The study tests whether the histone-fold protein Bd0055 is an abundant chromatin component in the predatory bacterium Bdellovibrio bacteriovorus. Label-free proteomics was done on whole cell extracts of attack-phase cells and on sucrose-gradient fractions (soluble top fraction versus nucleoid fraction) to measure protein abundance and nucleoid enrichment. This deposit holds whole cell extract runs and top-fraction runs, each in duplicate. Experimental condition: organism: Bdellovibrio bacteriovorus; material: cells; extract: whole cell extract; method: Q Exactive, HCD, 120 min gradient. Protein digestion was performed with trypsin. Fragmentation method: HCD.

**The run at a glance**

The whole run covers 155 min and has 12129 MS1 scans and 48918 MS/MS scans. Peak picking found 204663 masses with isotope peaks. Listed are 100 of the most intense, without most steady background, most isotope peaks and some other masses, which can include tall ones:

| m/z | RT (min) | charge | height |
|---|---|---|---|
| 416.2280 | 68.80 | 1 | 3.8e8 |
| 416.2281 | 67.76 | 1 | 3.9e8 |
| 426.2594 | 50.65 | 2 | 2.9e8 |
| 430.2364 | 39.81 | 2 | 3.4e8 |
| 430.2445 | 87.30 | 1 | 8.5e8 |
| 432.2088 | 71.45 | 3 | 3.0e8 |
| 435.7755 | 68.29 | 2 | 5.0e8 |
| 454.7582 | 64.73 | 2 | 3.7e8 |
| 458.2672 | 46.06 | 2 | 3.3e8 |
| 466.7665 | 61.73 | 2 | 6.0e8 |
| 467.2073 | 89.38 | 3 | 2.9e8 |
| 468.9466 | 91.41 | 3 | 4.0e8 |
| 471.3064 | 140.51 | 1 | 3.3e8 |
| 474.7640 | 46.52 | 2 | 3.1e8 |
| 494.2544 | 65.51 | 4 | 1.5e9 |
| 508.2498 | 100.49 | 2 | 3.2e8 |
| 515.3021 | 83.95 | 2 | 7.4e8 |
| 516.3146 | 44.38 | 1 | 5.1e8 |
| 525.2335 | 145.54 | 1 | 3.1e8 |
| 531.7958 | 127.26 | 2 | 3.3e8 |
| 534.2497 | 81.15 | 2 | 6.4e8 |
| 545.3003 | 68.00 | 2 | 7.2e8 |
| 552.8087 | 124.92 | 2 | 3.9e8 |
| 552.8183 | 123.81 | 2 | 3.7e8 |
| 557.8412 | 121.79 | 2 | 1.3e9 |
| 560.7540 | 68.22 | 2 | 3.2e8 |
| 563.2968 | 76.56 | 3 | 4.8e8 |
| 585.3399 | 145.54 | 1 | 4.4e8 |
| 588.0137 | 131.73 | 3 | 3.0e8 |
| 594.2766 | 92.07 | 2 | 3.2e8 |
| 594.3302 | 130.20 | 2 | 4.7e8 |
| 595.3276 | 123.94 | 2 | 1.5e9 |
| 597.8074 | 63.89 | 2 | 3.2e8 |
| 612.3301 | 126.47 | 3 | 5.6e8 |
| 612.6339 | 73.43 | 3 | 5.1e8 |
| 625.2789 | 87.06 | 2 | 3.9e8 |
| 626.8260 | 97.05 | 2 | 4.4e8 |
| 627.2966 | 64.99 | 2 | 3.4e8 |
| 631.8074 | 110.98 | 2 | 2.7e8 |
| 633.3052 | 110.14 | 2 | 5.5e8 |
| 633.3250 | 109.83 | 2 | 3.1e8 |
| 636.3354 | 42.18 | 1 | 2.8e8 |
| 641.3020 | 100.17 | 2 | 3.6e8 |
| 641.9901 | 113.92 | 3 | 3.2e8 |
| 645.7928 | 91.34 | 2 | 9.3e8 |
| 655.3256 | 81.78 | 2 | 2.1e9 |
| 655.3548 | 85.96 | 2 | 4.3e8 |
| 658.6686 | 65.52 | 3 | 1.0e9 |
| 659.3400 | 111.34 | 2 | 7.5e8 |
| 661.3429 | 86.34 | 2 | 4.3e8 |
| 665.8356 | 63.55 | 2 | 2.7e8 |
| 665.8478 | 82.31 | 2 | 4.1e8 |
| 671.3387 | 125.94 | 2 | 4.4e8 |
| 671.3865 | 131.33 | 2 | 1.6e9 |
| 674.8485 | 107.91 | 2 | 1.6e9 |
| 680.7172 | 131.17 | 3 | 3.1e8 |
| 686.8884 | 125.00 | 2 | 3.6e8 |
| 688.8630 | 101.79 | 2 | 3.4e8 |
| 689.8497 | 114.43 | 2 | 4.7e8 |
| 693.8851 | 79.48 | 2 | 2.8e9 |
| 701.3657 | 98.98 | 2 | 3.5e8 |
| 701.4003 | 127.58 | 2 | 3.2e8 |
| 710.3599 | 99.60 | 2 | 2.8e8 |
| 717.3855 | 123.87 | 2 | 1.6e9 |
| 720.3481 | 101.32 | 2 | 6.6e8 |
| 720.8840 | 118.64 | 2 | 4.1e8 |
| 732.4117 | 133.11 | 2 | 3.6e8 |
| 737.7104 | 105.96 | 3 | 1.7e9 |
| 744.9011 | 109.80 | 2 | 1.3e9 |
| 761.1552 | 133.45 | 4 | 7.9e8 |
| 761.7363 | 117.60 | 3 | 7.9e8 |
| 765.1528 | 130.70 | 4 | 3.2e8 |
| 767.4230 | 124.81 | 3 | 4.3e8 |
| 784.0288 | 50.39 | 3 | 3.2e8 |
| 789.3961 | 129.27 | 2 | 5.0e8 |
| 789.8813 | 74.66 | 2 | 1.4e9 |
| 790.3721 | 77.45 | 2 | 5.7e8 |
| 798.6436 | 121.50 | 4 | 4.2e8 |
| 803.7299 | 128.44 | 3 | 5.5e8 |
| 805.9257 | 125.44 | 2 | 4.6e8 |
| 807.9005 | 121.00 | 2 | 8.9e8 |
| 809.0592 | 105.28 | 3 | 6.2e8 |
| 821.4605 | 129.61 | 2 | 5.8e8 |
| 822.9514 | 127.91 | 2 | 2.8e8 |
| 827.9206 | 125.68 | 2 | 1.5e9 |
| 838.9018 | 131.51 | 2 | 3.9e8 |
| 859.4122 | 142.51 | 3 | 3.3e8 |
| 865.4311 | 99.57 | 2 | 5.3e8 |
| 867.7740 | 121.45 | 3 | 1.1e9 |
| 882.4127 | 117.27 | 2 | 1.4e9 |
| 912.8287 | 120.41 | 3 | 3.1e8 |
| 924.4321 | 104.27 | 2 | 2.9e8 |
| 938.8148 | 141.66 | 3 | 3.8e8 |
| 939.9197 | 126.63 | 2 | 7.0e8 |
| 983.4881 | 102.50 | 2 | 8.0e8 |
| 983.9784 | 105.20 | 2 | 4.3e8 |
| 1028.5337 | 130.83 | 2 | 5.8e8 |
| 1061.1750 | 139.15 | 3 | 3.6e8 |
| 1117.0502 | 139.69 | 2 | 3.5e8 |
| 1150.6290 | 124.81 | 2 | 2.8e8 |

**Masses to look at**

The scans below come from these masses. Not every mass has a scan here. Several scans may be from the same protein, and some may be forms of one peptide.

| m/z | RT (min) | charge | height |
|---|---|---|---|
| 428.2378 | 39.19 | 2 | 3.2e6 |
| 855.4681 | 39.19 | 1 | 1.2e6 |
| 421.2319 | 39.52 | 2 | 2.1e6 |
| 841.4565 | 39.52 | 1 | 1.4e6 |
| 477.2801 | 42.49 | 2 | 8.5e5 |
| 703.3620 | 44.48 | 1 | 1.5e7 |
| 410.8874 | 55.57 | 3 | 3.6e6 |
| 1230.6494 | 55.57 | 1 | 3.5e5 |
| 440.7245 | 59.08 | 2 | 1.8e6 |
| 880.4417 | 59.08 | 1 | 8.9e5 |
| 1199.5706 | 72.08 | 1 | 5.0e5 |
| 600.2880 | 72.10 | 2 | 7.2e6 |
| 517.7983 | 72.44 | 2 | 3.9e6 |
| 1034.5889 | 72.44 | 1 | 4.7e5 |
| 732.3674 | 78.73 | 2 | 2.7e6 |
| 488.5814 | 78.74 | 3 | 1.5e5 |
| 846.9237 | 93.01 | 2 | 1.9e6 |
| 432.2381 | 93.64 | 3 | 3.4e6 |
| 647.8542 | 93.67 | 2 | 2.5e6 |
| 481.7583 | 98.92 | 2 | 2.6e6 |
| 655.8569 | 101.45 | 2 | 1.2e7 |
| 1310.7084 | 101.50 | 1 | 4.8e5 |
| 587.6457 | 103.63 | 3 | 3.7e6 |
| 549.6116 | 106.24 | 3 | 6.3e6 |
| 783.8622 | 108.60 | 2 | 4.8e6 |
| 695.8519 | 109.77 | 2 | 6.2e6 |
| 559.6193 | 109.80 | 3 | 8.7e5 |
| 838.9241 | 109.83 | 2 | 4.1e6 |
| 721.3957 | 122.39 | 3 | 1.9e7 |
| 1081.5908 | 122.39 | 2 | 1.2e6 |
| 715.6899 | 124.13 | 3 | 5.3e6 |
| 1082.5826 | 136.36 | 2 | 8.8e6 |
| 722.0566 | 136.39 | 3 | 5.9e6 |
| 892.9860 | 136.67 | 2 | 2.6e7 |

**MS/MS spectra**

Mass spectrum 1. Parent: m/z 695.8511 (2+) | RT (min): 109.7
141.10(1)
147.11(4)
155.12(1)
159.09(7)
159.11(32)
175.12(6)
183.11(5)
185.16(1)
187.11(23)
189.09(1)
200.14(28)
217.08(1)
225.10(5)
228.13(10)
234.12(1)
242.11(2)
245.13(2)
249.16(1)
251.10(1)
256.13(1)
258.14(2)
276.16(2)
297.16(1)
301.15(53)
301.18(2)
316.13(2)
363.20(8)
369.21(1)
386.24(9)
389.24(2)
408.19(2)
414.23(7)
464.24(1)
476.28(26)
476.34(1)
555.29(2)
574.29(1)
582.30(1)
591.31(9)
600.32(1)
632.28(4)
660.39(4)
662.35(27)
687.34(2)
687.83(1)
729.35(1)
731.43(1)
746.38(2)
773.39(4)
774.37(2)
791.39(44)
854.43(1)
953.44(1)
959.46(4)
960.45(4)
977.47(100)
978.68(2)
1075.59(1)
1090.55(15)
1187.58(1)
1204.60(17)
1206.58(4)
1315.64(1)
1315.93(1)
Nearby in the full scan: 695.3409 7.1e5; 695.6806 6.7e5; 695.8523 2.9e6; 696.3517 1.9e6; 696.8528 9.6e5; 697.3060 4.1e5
Rank 1: SVNIWEADLSTR
How sure: 0.99
Source protein: Probable short-chain dehydrogenase (Bd3130, Q6MIM4)
Peak identities: 159.09: immonium W, 159.11: a2, 175.12: y1, 187.11: b2, 189.09: ST internal, 200.14: NI-CO internal, 228.13: NI internal, 301.15: b3, 316.13: WE internal, 363.20: y3, 386.24: a4, 414.23: b4, 476.28: y4, 574.29: y5-NH3, 582.30: b5-H2O, 591.31: y5, 600.32: b5, 662.35: y6, 687.34: precursor-NH3++, 729.35: b6, 773.39: y7-H2O, 791.39: y7, 959.46: y8-H2O, 960.45: y8-NH3, 977.47: y8, 1090.55: y9, 1187.58: y10-NH3, 1204.60: y10

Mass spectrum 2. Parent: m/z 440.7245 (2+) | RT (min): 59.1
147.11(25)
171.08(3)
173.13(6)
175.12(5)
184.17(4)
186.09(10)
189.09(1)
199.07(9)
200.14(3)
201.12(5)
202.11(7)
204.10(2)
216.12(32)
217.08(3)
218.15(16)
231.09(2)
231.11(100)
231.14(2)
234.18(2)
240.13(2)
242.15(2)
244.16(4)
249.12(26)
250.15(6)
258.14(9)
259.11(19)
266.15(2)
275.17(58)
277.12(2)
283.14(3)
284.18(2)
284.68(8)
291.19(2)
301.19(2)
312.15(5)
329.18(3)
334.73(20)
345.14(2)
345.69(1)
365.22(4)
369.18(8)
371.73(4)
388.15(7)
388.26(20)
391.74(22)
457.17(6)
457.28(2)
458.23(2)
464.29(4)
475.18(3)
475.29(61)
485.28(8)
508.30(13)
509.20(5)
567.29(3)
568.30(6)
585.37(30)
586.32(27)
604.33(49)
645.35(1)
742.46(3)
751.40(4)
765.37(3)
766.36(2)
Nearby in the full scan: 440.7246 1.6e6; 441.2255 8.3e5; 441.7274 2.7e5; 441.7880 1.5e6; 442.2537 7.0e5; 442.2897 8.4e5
Rank 1: EFESLGAK
How sure: 0.99
Source protein: Probable short-chain dehydrogenase (Bd3130, Q6MIM4)
Peak identities: 147.11: y1, 189.09: ES-CO internal, 199.07: ES-H2O internal, 200.14: y2-H2O, 201.12: y2-NH3, 217.08: ES internal, 218.15: y2, 242.15: LGA internal, 249.12: a2, 258.14: y3-NH3, 259.11: b2-H2O, 275.17: y3, 277.12: b2, 329.18: SLGA internal, 388.15: b3-H2O, 388.26: y4, 457.28: y5-H2O, 475.18: b4-H2O, 475.29: y5, 586.32: y6-H2O, 604.33: y6, 751.40: y7

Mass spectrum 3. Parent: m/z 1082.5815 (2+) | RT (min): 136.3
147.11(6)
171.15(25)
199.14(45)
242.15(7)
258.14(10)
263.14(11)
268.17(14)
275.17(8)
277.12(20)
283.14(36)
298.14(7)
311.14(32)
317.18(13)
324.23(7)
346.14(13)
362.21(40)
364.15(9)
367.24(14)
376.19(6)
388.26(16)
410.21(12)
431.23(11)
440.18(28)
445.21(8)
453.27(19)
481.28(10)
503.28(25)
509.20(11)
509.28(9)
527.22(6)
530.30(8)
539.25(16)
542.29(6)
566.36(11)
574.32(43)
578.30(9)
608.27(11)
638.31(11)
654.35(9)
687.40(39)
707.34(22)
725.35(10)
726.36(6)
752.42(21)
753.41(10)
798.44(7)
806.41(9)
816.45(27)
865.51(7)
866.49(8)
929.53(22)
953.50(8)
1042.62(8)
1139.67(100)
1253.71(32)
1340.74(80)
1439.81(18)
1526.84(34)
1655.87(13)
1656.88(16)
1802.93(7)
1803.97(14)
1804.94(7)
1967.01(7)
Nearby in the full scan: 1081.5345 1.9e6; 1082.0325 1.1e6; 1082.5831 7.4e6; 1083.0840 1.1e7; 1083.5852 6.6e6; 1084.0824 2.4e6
Rank 1: VVYFESVSNPILEIADLQK
How sure: 0.99
Source protein: Cys/Met metabolism lyase (PLP-dependent) (Bd1386, Q6MN74)
Peak identities: 147.11: y1, 171.15: a2, 199.14: b2, 242.15: LQ internal, 258.14: y2-NH3, 263.14: VY internal, 275.17: y2, 277.12: FE internal, 283.14: YF-CO internal, 311.14: YF internal, 324.23: PIL internal, 346.14: FES-H2O internal, 362.21: b3, 364.15: FES internal, 388.26: y3, 410.21: VYF internal, 440.18: YFE internal, 453.27: PILE internal, 481.28: a4, 503.28: y4, 509.28: b4, 527.22: YFES internal, 539.25: VYFE internal, 566.36: PILEI internal, 574.32: y5, 687.40: y6, 707.34: b6-H2O, 725.35: b6, 798.44: y7-H2O, 806.41: b7-H2O, 816.45: y7, 929.53: y8, 1042.62: y9, 1139.67: y10, 1253.71: y11, 1340.74: y12, 1439.81: y13, 1526.84: y14

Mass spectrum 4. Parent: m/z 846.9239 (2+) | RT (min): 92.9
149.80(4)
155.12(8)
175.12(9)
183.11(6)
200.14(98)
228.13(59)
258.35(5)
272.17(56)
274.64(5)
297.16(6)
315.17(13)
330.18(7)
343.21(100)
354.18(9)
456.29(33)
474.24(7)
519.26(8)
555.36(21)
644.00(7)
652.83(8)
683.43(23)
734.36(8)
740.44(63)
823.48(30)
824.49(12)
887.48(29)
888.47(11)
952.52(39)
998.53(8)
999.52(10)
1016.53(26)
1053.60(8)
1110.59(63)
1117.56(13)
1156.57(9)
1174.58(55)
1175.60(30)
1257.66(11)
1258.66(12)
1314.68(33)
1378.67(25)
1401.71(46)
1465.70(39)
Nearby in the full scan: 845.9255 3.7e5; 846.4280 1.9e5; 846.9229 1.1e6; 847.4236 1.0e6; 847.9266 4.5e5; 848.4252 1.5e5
Rank 1: NISGFGTEM(ox)GGAVIAPR
How sure: 0.99
Source protein: Cys/Met metabolism lyase (PLP-dependent) (Bd1386, Q6MN74)
Peak identities: 175.12: y1, 200.14: a2, 228.13: b2, 272.17: y2, 297.16: b3-H2O, 315.17: b3, 343.21: y3, 354.18: b4-H2O, 456.29: y4, 519.26: b5, 555.36: y5, 652.83: y13-NH3++, 683.43: y7, 740.44: y8, 823.48: y9-CH4SO, 887.48: y9, 952.52: y10-CH4SO, 1016.53: y10, 1110.59: y12-CH4SO, 1117.56: y11, 1156.57: y12-H2O, 1174.58: y12, 1257.66: y13-CH4SO, 1258.66: y13-CH4SO isotope, 1314.68: y14-CH4SO, 1378.67: y14, 1401.71: y15-CH4SO, 1465.70: y15

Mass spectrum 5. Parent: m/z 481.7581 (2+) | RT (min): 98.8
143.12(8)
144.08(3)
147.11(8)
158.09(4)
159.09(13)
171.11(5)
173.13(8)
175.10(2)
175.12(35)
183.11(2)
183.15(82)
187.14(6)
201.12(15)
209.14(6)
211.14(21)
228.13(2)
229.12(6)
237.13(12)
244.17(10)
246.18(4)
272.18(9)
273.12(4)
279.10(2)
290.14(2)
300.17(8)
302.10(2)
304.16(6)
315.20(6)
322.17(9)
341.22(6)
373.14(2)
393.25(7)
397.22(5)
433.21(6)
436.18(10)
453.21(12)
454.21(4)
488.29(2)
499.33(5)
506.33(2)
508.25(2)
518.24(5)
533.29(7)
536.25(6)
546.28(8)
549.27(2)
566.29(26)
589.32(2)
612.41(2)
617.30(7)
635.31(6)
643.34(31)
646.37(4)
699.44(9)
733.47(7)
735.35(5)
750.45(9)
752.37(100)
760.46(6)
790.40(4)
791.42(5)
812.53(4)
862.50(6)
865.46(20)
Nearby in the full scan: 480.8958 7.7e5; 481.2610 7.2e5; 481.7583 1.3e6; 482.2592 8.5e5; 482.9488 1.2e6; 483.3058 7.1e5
Rank 1: PIWIYDR
How sure: 0.99
Source protein: Cys/Met metabolism lyase (PLP-dependent) (Bd1386, Q6MN74)
Peak identities: 158.09: y1-NH3, 159.09: immonium W, 175.12: y1, 183.15: a2, 211.14: b2, 273.12: y2-NH3, 279.10: YD internal, 290.14: y2, 300.17: IW internal, 397.22: b3, 436.18: y3-NH3, 453.21: y3, 549.27: y4-NH3, 566.29: y4, 735.35: y5-NH3, 752.37: y5, 865.46: y6

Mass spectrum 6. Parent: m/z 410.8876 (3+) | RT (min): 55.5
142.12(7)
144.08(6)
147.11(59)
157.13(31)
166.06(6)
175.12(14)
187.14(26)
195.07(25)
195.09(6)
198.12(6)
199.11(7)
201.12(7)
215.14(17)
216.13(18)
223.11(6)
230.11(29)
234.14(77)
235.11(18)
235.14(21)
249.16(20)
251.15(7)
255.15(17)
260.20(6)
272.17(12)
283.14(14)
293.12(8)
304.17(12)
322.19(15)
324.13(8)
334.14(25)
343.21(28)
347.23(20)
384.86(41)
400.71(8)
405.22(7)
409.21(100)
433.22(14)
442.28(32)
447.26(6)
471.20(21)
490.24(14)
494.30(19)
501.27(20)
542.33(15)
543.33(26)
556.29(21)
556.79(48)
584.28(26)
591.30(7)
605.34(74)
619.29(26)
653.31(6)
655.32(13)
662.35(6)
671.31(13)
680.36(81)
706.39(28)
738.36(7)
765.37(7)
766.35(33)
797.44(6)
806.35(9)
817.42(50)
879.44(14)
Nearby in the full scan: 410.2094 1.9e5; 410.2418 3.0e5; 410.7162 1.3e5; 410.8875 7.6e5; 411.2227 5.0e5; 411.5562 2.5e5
Rank 1: TQAIHGEFLSK
How sure: 0.99
Source protein: Cys/Met metabolism lyase (PLP-dependent) (Bd1386, Q6MN74)
Peak identities: 147.11: y1, 201.12: LS internal, 216.13: y2-H2O, 230.11: b2, 234.14: y2, 251.15: IH internal, 283.14: b3-H2O, 322.19: AIH internal, 324.13: HGE internal, 334.14: GEF internal, 347.23: y3, 409.21: y7++, 471.20: HGEF internal, 494.30: y4, 501.27: y9++, 556.79: y10-NH3++, 662.35: y6-H2O, 680.36: y6, 817.42: y7

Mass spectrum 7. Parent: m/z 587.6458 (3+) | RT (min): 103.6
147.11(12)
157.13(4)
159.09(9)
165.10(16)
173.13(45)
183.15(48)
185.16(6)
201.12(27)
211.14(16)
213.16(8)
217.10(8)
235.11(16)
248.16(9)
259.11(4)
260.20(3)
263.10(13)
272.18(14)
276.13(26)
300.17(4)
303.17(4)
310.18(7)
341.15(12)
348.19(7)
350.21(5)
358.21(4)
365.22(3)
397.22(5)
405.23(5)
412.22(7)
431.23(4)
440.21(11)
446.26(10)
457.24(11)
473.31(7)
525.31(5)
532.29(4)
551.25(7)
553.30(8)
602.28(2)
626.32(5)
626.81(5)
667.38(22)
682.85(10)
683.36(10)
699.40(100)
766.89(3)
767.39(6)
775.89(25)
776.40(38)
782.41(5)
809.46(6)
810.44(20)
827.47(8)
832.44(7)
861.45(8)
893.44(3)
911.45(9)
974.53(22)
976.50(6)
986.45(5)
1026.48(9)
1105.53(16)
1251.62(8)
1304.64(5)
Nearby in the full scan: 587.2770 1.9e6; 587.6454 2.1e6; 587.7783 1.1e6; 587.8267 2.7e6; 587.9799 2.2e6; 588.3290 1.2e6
Against scan 5, this peptide measures about 798.41 Da heavier. Shared peaks include scan 5's b2 and b3. Shifted by that mass: that scan's y3 to 1251.62 (y10 here).
Rank 1: PIWIYDRLEEPTTK
How sure: 0.99
Source protein: Cys/Met metabolism lyase (PLP-dependent) (Bd1386, Q6MN74)
Peak identities: 147.11: y1, 159.09: immonium W, 183.15: a2, 211.14: b2, 248.16: y2, 397.22: b3, 446.26: y4, 626.32: y10++, 626.81: y10++ isotope, 682.85: y11++, 683.36: y11++ isotope, 766.89: y12-H2O++, 767.39: y12-H2O++ isotope, 775.89: y12++, 776.40: y12++ isotope, 832.44: y13++, 1251.62: y10

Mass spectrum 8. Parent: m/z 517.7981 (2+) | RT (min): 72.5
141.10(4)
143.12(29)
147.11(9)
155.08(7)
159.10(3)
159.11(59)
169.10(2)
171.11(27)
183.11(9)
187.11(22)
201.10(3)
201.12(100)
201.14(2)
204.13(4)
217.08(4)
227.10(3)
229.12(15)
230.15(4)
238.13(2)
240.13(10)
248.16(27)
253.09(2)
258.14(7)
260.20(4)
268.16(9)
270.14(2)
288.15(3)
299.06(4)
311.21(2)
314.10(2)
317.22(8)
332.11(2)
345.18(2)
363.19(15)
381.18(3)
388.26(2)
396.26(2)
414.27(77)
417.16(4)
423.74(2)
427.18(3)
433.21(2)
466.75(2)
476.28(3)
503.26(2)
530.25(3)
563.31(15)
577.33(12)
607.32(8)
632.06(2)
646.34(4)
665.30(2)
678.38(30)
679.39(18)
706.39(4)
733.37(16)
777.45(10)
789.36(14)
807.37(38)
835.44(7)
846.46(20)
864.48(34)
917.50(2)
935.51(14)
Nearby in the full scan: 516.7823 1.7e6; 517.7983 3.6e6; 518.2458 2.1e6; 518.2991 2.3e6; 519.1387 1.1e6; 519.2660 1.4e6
Rank 1: VASVTYPGLK
How sure: 0.99
Source protein: Cys/Met metabolism lyase (PLP-dependent) (Bd1386, Q6MN74)
Peak identities: 143.12: a2, 147.11: y1, 171.11: b2, 230.15: a3, 240.13: b3-H2O, 258.14: b3, 260.20: y2, 268.16: PGL internal, 270.14: SVT-H2O internal, 288.15: SVT internal, 317.22: y3, 396.26: y4-H2O, 414.27: y4, 423.74: y8-H2O++, 577.33: y5, 678.38: y6, 777.45: y7, 864.48: y8, 917.50: y9-H2O, 935.51: y9

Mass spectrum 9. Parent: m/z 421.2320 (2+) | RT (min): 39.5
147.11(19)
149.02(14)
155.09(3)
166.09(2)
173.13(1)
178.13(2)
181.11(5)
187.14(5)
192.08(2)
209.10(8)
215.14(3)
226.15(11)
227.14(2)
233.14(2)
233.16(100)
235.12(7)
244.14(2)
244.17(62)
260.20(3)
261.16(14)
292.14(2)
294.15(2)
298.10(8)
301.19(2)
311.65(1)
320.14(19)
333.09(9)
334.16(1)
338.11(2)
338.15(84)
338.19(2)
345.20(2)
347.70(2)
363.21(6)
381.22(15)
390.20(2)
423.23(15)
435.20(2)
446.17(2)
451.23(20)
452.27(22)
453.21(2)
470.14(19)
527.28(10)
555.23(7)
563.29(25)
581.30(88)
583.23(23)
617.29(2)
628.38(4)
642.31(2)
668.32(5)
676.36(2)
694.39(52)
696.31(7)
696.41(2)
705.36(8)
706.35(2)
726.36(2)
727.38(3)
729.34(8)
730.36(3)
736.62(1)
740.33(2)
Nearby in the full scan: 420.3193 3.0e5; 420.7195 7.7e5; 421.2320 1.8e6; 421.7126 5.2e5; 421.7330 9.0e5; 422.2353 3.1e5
Rank 1: FLEAHPK
How sure: 0.99
Source protein: Cys/Met metabolism lyase (PLP-dependent) (Bd1386, Q6MN74)
Peak identities: 147.11: y1, 181.11: AH-CO internal, 209.10: AH internal, 226.15: y2-H2O, 227.14: y2-NH3, 233.16: a2, 235.12: HP internal, 244.17: y2, 261.16: b2, 320.14: EAH-H2O internal, 338.15: EAH internal, 347.70: y6++, 363.21: y3-H2O, 381.22: y3, 390.20: b3, 435.20: EAHP internal, 451.23: LEAH internal, 452.27: y4, 563.29: y5-H2O, 581.30: y5, 694.39: y6
Probably co-isolated: HC(cam)GDLLK (2+), giving 260.20: y2, 298.10: b2, 470.14: b4, 583.23: b5, 696.31: b6, 705.36: y6

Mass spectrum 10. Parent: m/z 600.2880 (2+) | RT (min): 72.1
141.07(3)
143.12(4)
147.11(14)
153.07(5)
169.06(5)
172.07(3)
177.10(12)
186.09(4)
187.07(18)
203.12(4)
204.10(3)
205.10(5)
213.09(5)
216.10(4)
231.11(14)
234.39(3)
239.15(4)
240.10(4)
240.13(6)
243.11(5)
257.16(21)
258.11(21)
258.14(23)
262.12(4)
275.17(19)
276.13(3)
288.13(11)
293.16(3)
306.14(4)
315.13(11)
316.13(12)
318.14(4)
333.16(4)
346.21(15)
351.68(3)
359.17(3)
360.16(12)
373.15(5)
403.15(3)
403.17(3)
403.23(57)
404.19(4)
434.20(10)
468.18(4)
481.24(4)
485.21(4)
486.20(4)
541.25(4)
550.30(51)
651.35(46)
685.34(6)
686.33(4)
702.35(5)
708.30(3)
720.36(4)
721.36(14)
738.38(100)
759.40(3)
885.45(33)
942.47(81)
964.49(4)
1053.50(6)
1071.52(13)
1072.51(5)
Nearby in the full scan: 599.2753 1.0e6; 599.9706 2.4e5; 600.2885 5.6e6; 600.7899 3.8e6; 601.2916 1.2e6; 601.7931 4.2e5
Rank 1: GAEGFSTFGAQK
How sure: 0.99
Source protein: Cys/Met metabolism lyase (PLP-dependent) (Bd1386, Q6MN74)
Peak identities: 147.11: y1, 169.06: EG-H2O internal, 177.10: GF-CO internal, 187.07: EG internal, 205.10: GF internal, 240.10: b3-H2O, 257.16: y2-H2O, 258.11: b3, 258.14: y2-NH3, 275.17: y2, 276.13: FGA internal, 288.13: TFG-H2O internal, 306.14: TFG internal, 315.13: b4, 346.21: y3, 403.23: y4, 550.30: y5, 651.35: y6, 720.36: y7-H2O, 738.38: y7, 885.45: y8, 942.47: y9, 1053.50: y10-H2O, 1071.52: y10

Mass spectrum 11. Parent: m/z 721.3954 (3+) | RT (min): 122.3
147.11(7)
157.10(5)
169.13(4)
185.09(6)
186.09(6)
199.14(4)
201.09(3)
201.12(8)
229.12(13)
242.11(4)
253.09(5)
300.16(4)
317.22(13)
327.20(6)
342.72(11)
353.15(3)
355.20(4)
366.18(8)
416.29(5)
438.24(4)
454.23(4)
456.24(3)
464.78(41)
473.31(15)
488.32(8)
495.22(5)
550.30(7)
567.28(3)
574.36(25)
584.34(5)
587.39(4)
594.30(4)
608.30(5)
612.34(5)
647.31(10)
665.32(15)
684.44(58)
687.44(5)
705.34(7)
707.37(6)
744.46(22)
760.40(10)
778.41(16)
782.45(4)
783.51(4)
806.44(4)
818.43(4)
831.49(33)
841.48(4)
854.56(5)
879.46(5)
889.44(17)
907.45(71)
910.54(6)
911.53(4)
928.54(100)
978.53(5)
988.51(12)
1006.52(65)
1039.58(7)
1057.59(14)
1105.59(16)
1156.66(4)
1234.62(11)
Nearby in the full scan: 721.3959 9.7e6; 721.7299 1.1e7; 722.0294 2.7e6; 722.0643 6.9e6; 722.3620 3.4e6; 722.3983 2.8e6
Rank 1: EAVLHDLEVVEPSGLTGVGLK
How sure: 0.99
Source protein: Probable short-chain dehydrogenase (Bd3130, Q6MIM4)
Peak identities: 147.11: y1, 157.10: GV internal, 185.09: PS internal, 199.14: VV internal, 201.09: b2, 201.12: DL-CO internal, 229.12: DL internal, 242.11: PSG internal, 253.09: HD internal, 300.16: b3, 317.22: y3, 327.20: GVGL internal, 355.20: PSGL internal, 366.18: LHD internal, 416.29: y4, 454.23: b8++, 456.24: PSGLT internal, 464.78: y10++, 473.31: y5, 495.22: HDLE internal, 550.30: b5, 574.36: y6, 647.31: b6-H2O, 665.32: b6, 687.44: y7, 744.46: y8, 760.40: b7-H2O, 778.41: b7, 831.49: y9, 879.46: a8, 889.44: b8-H2O, 907.45: b8, 910.54: y10-H2O, 911.53: y10-NH3, 928.54: y10, 978.53: a9, 988.51: b9-H2O, 1006.52: b9, 1039.58: y11-H2O, 1057.59: y11, 1105.59: b10, 1156.66: y12, 1234.62: b11

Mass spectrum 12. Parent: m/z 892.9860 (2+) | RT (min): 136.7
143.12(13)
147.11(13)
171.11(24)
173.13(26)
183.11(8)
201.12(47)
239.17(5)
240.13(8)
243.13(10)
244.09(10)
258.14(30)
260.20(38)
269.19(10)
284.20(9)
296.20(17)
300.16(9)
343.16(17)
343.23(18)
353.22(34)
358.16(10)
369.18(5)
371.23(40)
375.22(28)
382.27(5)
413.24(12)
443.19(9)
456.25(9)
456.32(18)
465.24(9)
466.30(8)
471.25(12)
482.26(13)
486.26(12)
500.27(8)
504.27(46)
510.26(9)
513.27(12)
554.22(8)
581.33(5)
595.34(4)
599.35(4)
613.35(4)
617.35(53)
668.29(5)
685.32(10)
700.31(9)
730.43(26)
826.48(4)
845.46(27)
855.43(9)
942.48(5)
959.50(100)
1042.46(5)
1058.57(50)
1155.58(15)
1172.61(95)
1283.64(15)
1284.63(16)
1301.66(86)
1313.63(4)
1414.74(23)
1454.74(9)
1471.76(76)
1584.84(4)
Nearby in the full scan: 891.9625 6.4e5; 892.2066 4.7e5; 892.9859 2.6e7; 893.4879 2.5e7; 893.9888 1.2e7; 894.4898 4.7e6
Rank 1: LSIGLENVNDIIEDLK
How sure: 0.99
Source protein: Cys/Met metabolism lyase (PLP-dependent) (Bd1386, Q6MN74)
Peak identities: 143.12: IG-CO internal, 147.11: y1, 171.11: IG internal, 173.13: a2, 183.11: b2-H2O, 201.12: b2, 240.13: SIG-H2O internal, 243.13: LE internal, 244.09: EN internal, 258.14: SIG internal, 260.20: y2, 284.20: IGL internal, 296.20: b3-H2O, 300.16: GLE internal, 343.16: ENV internal, 343.23: a4, 353.22: b4-H2O, 358.16: IED internal, 371.23: b4, 375.22: y3, 413.24: IGLE internal, 443.19: NVND internal, 456.25: LENV internal, 466.30: b5-H2O, 471.25: y8-H2O++, 486.26: y4-H2O, 504.27: y4, 595.34: b6-H2O, 613.35: b6, 617.35: y5, 730.43: y6, 845.46: y7, 942.48: y8-NH3, 959.50: y8, 1058.57: y9, 1155.58: y10-NH3, 1172.61: y10, 1283.64: y11-H2O, 1284.63: y11-NH3, 1301.66: y11, 1414.74: y12, 1454.74: y13-NH3, 1471.76: y13, 1584.84: y14

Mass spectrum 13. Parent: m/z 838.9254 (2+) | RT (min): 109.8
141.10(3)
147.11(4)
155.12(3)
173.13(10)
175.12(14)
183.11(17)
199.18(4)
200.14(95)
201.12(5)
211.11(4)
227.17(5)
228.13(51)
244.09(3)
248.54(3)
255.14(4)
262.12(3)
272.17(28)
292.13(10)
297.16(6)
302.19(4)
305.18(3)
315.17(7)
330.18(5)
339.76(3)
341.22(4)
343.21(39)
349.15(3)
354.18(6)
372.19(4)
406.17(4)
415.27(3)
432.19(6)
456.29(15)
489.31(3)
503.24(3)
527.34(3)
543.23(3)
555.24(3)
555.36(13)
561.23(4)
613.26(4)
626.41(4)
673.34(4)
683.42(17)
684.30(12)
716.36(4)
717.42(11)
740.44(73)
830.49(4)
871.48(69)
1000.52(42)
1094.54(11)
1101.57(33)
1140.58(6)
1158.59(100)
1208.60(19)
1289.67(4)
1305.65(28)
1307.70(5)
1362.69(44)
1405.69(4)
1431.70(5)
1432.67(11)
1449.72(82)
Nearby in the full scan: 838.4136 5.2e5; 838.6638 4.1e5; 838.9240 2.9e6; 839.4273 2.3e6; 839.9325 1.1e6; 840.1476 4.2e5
Compared with scan 4, this peptide measures about 16.00 Da lighter. Recurring here: that scan's b3, y1, y2, y3, y4, y5, y7 and y8. Shifted by that mass: that scan's y9 to 871.48, y10 to 1000.52, y11 to 1101.57, y12 to 1158.59, y14 to 1362.69.
Rank 1: NISGFGTEMGGAVIAPR
How sure: 0.99
Source protein: Cys/Met metabolism lyase (PLP-dependent) (Bd1386, Q6MN74)
Peak identities: 173.13: IS-CO internal, 175.12: y1, 183.11: IS-H2O internal, 200.14: a2, 201.12: IS internal, 211.11: b2-NH3, 228.13: b2, 255.14: y2-NH3, 262.12: GFG internal, 272.17: y2, 292.13: SGF internal, 297.16: b3-H2O, 315.17: b3, 341.22: GAVI internal, 343.21: y3, 349.15: SGFG internal, 354.18: b4-H2O, 372.19: b4, 456.29: y4, 555.36: y5, 626.41: y6, 683.42: y7, 716.36: y15-H2O++, 740.44: y8, 871.48: y9, 1000.52: y10, 1101.57: y11, 1140.58: y12-H2O, 1158.59: y12, 1305.65: y13, 1362.69: y14, 1405.69: b15, 1431.70: y15-H2O, 1449.72: y15

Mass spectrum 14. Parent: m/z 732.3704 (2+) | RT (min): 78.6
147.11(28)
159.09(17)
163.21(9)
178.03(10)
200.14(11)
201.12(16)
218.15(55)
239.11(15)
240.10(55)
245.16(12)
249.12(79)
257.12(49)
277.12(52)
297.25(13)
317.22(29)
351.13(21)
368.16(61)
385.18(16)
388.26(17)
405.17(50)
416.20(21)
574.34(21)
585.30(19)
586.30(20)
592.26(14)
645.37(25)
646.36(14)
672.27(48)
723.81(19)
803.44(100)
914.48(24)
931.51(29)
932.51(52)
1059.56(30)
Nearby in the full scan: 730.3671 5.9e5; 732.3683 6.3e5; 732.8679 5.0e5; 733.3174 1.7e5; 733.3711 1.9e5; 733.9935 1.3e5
Rank 1: FEQQQASAWAVAK
How sure: 0.99
Source protein: Cys/Met metabolism lyase (PLP-dependent) (Bd1386, Q6MN74)
Peak identities: 147.11: y1, 159.09: immonium W, 200.14: y2-H2O, 201.12: y2-NH3, 218.15: y2, 249.12: a2, 257.12: QQ internal, 277.12: b2, 317.22: y3, 385.18: QQQ internal, 388.26: y4, 405.17: b3, 416.20: ASAW internal, 574.34: y5, 585.30: y11-H2O++, 645.37: y6, 803.44: y8, 914.48: y9-NH3, 931.51: y9, 1059.56: y10

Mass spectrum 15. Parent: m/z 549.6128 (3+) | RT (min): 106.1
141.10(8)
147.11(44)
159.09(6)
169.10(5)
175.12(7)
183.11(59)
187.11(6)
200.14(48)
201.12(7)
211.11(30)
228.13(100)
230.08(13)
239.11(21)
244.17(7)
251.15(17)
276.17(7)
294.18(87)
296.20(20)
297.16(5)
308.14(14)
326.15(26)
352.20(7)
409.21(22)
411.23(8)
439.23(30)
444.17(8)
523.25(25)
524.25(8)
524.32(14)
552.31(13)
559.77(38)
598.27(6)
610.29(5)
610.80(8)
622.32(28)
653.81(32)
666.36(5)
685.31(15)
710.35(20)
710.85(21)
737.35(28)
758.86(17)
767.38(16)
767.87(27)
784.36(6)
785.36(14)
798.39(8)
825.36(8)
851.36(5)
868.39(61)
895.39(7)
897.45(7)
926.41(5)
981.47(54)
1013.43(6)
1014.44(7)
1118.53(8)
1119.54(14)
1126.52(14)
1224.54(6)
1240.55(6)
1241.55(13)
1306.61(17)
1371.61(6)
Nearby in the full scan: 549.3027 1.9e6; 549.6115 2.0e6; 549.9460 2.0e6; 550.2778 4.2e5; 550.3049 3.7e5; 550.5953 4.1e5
Rank 1: LNISTHLMDVNDFK
How sure: 0.99
Source protein: Cys/Met metabolism lyase (PLP-dependent) (Bd1386, Q6MN74)
Peak identities: 147.11: y1, 183.11: IS-H2O internal, 200.14: a2, 201.12: IS internal, 211.11: b2-NH3, 228.13: b2, 230.08: ND internal, 239.11: TH internal, 251.15: HL internal, 276.17: y2-H2O, 294.18: y2, 308.14: STH-H2O internal, 326.15: STH internal, 352.20: THL internal, 409.21: y3, 439.23: ISTH internal, 444.17: DVND internal, 523.25: y4, 559.77: y9++, 610.29: y10++, 610.80: y10++ isotope, 622.32: y5, 653.81: y11++, 666.36: b6, 710.35: y12++, 710.85: y12++ isotope, 737.35: y6, 758.86: y13-NH3++, 767.38: y13++, 767.87: y13++ isotope, 851.36: y7-NH3, 868.39: y7, 981.47: y8, 1118.53: y9, 1306.61: y11

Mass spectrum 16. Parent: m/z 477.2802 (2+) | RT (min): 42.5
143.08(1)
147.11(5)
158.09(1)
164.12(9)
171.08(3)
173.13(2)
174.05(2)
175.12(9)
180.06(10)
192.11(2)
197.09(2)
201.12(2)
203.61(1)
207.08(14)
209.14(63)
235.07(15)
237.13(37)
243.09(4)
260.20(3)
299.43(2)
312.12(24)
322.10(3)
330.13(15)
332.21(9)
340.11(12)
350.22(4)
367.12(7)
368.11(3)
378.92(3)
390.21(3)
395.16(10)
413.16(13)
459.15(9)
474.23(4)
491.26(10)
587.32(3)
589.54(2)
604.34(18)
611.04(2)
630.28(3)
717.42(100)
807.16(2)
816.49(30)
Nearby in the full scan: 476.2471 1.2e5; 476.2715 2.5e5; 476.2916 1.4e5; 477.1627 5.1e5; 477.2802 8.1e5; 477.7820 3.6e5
Rank 1: HVLITGASR
How sure: 0.99
Source protein: Probable short-chain dehydrogenase (Bd3130, Q6MIM4)
Peak identities: 158.09: y1-NH3, 175.12: y1, 209.14: a2, 237.13: b2, 332.21: b3-H2O, 350.22: b3, 390.21: y4, 474.23: y5-NH3, 491.26: y5, 587.32: y6-NH3, 604.34: y6, 717.42: y7, 816.49: y8

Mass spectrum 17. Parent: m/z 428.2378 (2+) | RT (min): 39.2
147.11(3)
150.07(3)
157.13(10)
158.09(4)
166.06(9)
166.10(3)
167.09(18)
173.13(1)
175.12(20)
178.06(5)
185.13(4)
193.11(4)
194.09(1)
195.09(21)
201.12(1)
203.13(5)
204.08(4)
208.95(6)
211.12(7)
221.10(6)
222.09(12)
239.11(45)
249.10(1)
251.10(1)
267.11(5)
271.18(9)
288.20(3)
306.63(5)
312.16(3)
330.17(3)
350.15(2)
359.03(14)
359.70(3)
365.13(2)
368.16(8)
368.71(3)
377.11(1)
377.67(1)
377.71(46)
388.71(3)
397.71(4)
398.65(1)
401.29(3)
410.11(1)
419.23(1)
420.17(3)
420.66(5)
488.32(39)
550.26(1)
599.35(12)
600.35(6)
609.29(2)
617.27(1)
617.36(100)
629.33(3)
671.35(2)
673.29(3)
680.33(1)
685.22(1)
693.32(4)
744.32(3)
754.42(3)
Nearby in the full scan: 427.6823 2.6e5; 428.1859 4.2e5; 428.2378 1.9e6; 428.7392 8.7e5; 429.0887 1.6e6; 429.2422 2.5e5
Rank 1: THESILR
How sure: 0.99
Source protein: Cys/Met metabolism lyase (PLP-dependent) (Bd1386, Q6MN74)
Peak identities: 158.09: y1-NH3, 173.13: SI-CO internal, 175.12: y1, 201.12: SI internal, 211.12: a2, 221.10: b2-H2O, 239.11: b2, 249.10: HE-H2O internal, 267.11: HE internal, 271.18: y2-NH3, 288.20: y2, 312.16: ESI-H2O internal, 330.17: ESI internal, 350.15: b3-H2O, 368.16: b3, 368.71: y6-H2O++, 377.71: y6++, 401.29: y3, 419.23: precursor-H2O++, 488.32: y4, 550.26: b5-H2O, 599.35: y5-H2O, 617.36: y5, 754.42: y6

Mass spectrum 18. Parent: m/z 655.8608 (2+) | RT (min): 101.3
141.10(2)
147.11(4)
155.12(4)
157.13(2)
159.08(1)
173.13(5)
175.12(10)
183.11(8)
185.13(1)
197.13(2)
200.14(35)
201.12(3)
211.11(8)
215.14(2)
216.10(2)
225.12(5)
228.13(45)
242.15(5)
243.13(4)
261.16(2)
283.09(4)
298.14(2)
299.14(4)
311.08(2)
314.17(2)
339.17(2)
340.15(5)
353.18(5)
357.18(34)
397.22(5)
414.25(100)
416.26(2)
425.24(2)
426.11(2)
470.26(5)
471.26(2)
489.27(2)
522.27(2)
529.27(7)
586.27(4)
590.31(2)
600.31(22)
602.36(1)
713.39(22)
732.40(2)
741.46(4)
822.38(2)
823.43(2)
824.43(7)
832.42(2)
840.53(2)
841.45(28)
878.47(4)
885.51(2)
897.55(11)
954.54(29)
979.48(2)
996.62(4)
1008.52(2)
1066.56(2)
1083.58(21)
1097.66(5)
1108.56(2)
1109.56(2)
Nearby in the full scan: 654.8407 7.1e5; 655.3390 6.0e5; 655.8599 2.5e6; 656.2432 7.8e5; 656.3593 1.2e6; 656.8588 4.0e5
Rank 1: NLELQLADPAAR
How sure: 0.90
Source protein: Cys/Met metabolism lyase (PLP-dependent) (Bd1386, Q6MN74)
Peak identities: 157.13: LA-CO internal, 175.12: y1, 185.13: LA internal, 200.14: a2, 211.11: b2-NH3, 215.14: LE-CO internal, 225.12: LE-H2O internal, 228.13: b2, 242.15: LQ internal, 243.13: LE internal, 339.17: b3-H2O, 340.15: b3-NH3, 357.18: b3, 397.22: y4-NH3, 414.25: y4, 470.26: b4, 529.27: y5, 600.31: y6, 713.39: y7, 823.43: y8-H2O, 824.43: y8-NH3, 841.45: y8, 954.54: y9, 1066.56: y10-NH3, 1083.58: y10

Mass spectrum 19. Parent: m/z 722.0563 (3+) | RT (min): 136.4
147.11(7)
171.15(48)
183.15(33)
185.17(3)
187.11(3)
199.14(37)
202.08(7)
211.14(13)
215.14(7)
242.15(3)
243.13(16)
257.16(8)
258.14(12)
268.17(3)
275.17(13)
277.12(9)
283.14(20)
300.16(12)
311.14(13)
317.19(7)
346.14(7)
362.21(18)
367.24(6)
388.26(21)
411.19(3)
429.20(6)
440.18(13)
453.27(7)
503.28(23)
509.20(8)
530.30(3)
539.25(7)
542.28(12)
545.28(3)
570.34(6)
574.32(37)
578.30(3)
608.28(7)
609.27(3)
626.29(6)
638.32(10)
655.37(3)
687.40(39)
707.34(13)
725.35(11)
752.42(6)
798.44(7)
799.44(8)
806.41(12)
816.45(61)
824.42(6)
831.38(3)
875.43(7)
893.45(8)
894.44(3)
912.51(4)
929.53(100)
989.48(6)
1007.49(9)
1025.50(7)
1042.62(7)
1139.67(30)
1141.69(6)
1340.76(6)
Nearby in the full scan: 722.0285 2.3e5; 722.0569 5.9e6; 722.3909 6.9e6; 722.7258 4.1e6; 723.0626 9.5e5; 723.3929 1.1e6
Same neutral mass as scan 3, at another charge and at about the same time. Shared peaks include scan 3's y3, y4, y5, y6, y7, y8, y9 and y10.
Rank 1: VVYFESVSNPILEIADLQK
How sure: 0.99
Source protein: Cys/Met metabolism lyase (PLP-dependent) (Bd1386, Q6MN74)
Peak identities: 147.11: y1, 171.15: a2, 183.15: PI-CO internal, 187.11: SV internal, 199.14: b2, 202.08: SN internal, 211.14: PI internal, 215.14: LE-CO internal, 242.15: LQ internal, 243.13: LE internal, 257.16: y2-H2O, 258.14: y2-NH3, 275.17: y2, 277.12: FE internal, 283.14: YF-CO internal, 300.16: IAD internal, 311.14: YF internal, 362.21: b3, 388.26: y3, 429.20: EIAD internal, 440.18: YFE internal, 453.27: PILE internal, 503.28: y4, 539.25: VYFE internal, 570.34: y10++, 574.32: y5, 638.32: b5, 687.40: y6, 707.34: b6-H2O, 725.35: b6, 798.44: y7-H2O, 806.41: b7-H2O, 816.45: y7, 824.42: b7, 912.51: y8-NH3, 929.53: y8, 1007.49: b9-H2O, 1025.50: b9, 1042.62: y9, 1139.67: y10

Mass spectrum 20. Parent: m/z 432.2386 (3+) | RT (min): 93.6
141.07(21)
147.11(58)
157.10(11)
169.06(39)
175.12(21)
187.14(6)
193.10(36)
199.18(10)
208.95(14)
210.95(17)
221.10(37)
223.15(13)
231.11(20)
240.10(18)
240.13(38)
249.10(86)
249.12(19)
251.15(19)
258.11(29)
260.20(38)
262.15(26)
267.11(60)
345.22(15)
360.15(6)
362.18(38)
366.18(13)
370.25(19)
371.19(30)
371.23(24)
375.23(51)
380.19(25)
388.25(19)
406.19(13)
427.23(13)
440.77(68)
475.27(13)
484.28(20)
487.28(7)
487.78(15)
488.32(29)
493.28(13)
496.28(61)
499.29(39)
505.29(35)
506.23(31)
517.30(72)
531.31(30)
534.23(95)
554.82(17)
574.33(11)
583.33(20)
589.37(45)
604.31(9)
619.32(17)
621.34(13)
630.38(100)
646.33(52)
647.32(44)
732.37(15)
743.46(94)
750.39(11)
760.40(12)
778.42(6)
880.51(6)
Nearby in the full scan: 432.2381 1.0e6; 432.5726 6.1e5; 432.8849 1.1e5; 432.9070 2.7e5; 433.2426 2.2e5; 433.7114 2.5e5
Rank 1: EGVEHLLEQIK
How sure: 0.99
Source protein: Probable short-chain dehydrogenase (Bd3130, Q6MIM4)
Peak identities: 147.11: y1, 157.10: GV internal, 169.06: b2-H2O, 223.15: HL-CO internal, 240.10: EQ-H2O internal, 249.10: EH-H2O internal, 251.15: HL internal, 258.11: EQ internal, 260.20: y2, 267.11: EH internal, 362.18: EHL-H2O internal, 366.18: VEH internal, 370.25: y3-H2O, 371.19: LEQ internal, 371.23: y3-NH3, 380.19: EHL internal, 388.25: y3, 440.77: y7++, 484.28: LLEQ internal, 493.28: EHLL internal, 496.28: y8-H2O++, 499.29: y4-H2O, 505.29: y8++, 517.30: y4, 534.23: b5-H2O, 554.82: y9++, 574.33: y10-H2O++, 583.33: y10++, 630.38: y5, 647.32: b6-H2O, 743.46: y6, 760.40: b7-H2O, 778.42: b7

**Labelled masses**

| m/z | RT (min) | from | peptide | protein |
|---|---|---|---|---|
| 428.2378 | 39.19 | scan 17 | THESILR | Cys/Met metabolism lyase (PLP-dependent) (Q6MN74) |
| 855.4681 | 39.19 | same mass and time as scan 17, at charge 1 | THESILR | Cys/Met metabolism lyase (PLP-dependent) (Q6MN74) |
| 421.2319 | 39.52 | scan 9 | FLEAHPK | Cys/Met metabolism lyase (PLP-dependent) (Q6MN74) |
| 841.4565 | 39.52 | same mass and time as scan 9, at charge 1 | FLEAHPK | Cys/Met metabolism lyase (PLP-dependent) (Q6MN74) |
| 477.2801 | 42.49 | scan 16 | HVLITGASR | Probable short-chain dehydrogenase (Q6MIM4) |
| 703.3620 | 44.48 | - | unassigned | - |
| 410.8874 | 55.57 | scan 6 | TQAIHGEFLSK | Cys/Met metabolism lyase (PLP-dependent) (Q6MN74) |
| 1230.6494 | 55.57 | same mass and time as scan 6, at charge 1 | TQAIHGEFLSK | Cys/Met metabolism lyase (PLP-dependent) (Q6MN74) |
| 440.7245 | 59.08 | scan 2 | EFESLGAK | Probable short-chain dehydrogenase (Q6MIM4) |
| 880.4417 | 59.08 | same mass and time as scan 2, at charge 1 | EFESLGAK | Probable short-chain dehydrogenase (Q6MIM4) |
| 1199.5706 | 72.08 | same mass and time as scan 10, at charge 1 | GAEGFSTFGAQK | Cys/Met metabolism lyase (PLP-dependent) (Q6MN74) |
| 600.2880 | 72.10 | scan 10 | GAEGFSTFGAQK | Cys/Met metabolism lyase (PLP-dependent) (Q6MN74) |
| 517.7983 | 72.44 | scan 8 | VASVTYPGLK | Cys/Met metabolism lyase (PLP-dependent) (Q6MN74) |
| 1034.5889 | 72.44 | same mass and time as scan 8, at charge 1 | VASVTYPGLK | Cys/Met metabolism lyase (PLP-dependent) (Q6MN74) |
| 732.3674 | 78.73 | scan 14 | FEQQQASAWAVAK | Cys/Met metabolism lyase (PLP-dependent) (Q6MN74) |
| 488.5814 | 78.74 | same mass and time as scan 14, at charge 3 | FEQQQASAWAVAK | Cys/Met metabolism lyase (PLP-dependent) (Q6MN74) |
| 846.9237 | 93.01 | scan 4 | NISGFGTEM(ox)GGAVIAPR | Cys/Met metabolism lyase (PLP-dependent) (Q6MN74) |
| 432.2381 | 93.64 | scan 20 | EGVEHLLEQIK | Probable short-chain dehydrogenase (Q6MIM4) |
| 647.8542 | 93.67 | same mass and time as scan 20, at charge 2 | EGVEHLLEQIK | Probable short-chain dehydrogenase (Q6MIM4) |
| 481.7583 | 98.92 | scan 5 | PIWIYDR | Cys/Met metabolism lyase (PLP-dependent) (Q6MN74) |
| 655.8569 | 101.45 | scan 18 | NLELQLADPAAR | Cys/Met metabolism lyase (PLP-dependent) (Q6MN74) |
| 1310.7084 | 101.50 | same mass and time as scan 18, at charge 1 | NLELQLADPAAR | Cys/Met metabolism lyase (PLP-dependent) (Q6MN74) |
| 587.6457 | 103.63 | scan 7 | PIWIYDRLEEPTTK | Cys/Met metabolism lyase (PLP-dependent) (Q6MN74) |
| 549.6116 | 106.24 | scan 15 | LNISTHLMDVNDFK | Cys/Met metabolism lyase (PLP-dependent) (Q6MN74) |
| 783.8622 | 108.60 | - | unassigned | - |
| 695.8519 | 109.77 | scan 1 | SVNIWEADLSTR | Probable short-chain dehydrogenase (Q6MIM4) |
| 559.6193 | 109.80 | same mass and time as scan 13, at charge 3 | NISGFGTEMGGAVIAPR | Cys/Met metabolism lyase (PLP-dependent) (Q6MN74) |
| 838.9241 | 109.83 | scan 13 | NISGFGTEMGGAVIAPR | Cys/Met metabolism lyase (PLP-dependent) (Q6MN74) |
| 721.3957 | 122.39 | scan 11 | EAVLHDLEVVEPSGLTGVGLK | Probable short-chain dehydrogenase (Q6MIM4) |
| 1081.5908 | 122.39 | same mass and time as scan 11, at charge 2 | EAVLHDLEVVEPSGLTGVGLK | Probable short-chain dehydrogenase (Q6MIM4) |
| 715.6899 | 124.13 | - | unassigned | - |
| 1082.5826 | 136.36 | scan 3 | VVYFESVSNPILEIADLQK | Cys/Met metabolism lyase (PLP-dependent) (Q6MN74) |
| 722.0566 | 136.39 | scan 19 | VVYFESVSNPILEIADLQK | Cys/Met metabolism lyase (PLP-dependent) (Q6MN74) |
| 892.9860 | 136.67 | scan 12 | LSIGLENVNDIIEDLK | Cys/Met metabolism lyase (PLP-dependent) (Q6MN74) |

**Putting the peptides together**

- Scans 1, 2, 11, 16 and 20: 5 peptides of Probable short-chain dehydrogenase (Bd3130, Q6MIM4). These scans cover residues 7-15, 46-76 and 218-238 of its 258 residues.
- Scans 3, 4, 5, 6, 7, 8, 9, 10, 12, 13, 14, 15, 17, 18 and 19: 13 peptides of Cys/Met metabolism lyase (PLP-dependent) (Bd1386, Q6MN74). These scans cover residues 14-24, 50-61, 66-79, 139-183, 232-255, 285-314 and 405-420 of its 426 residues.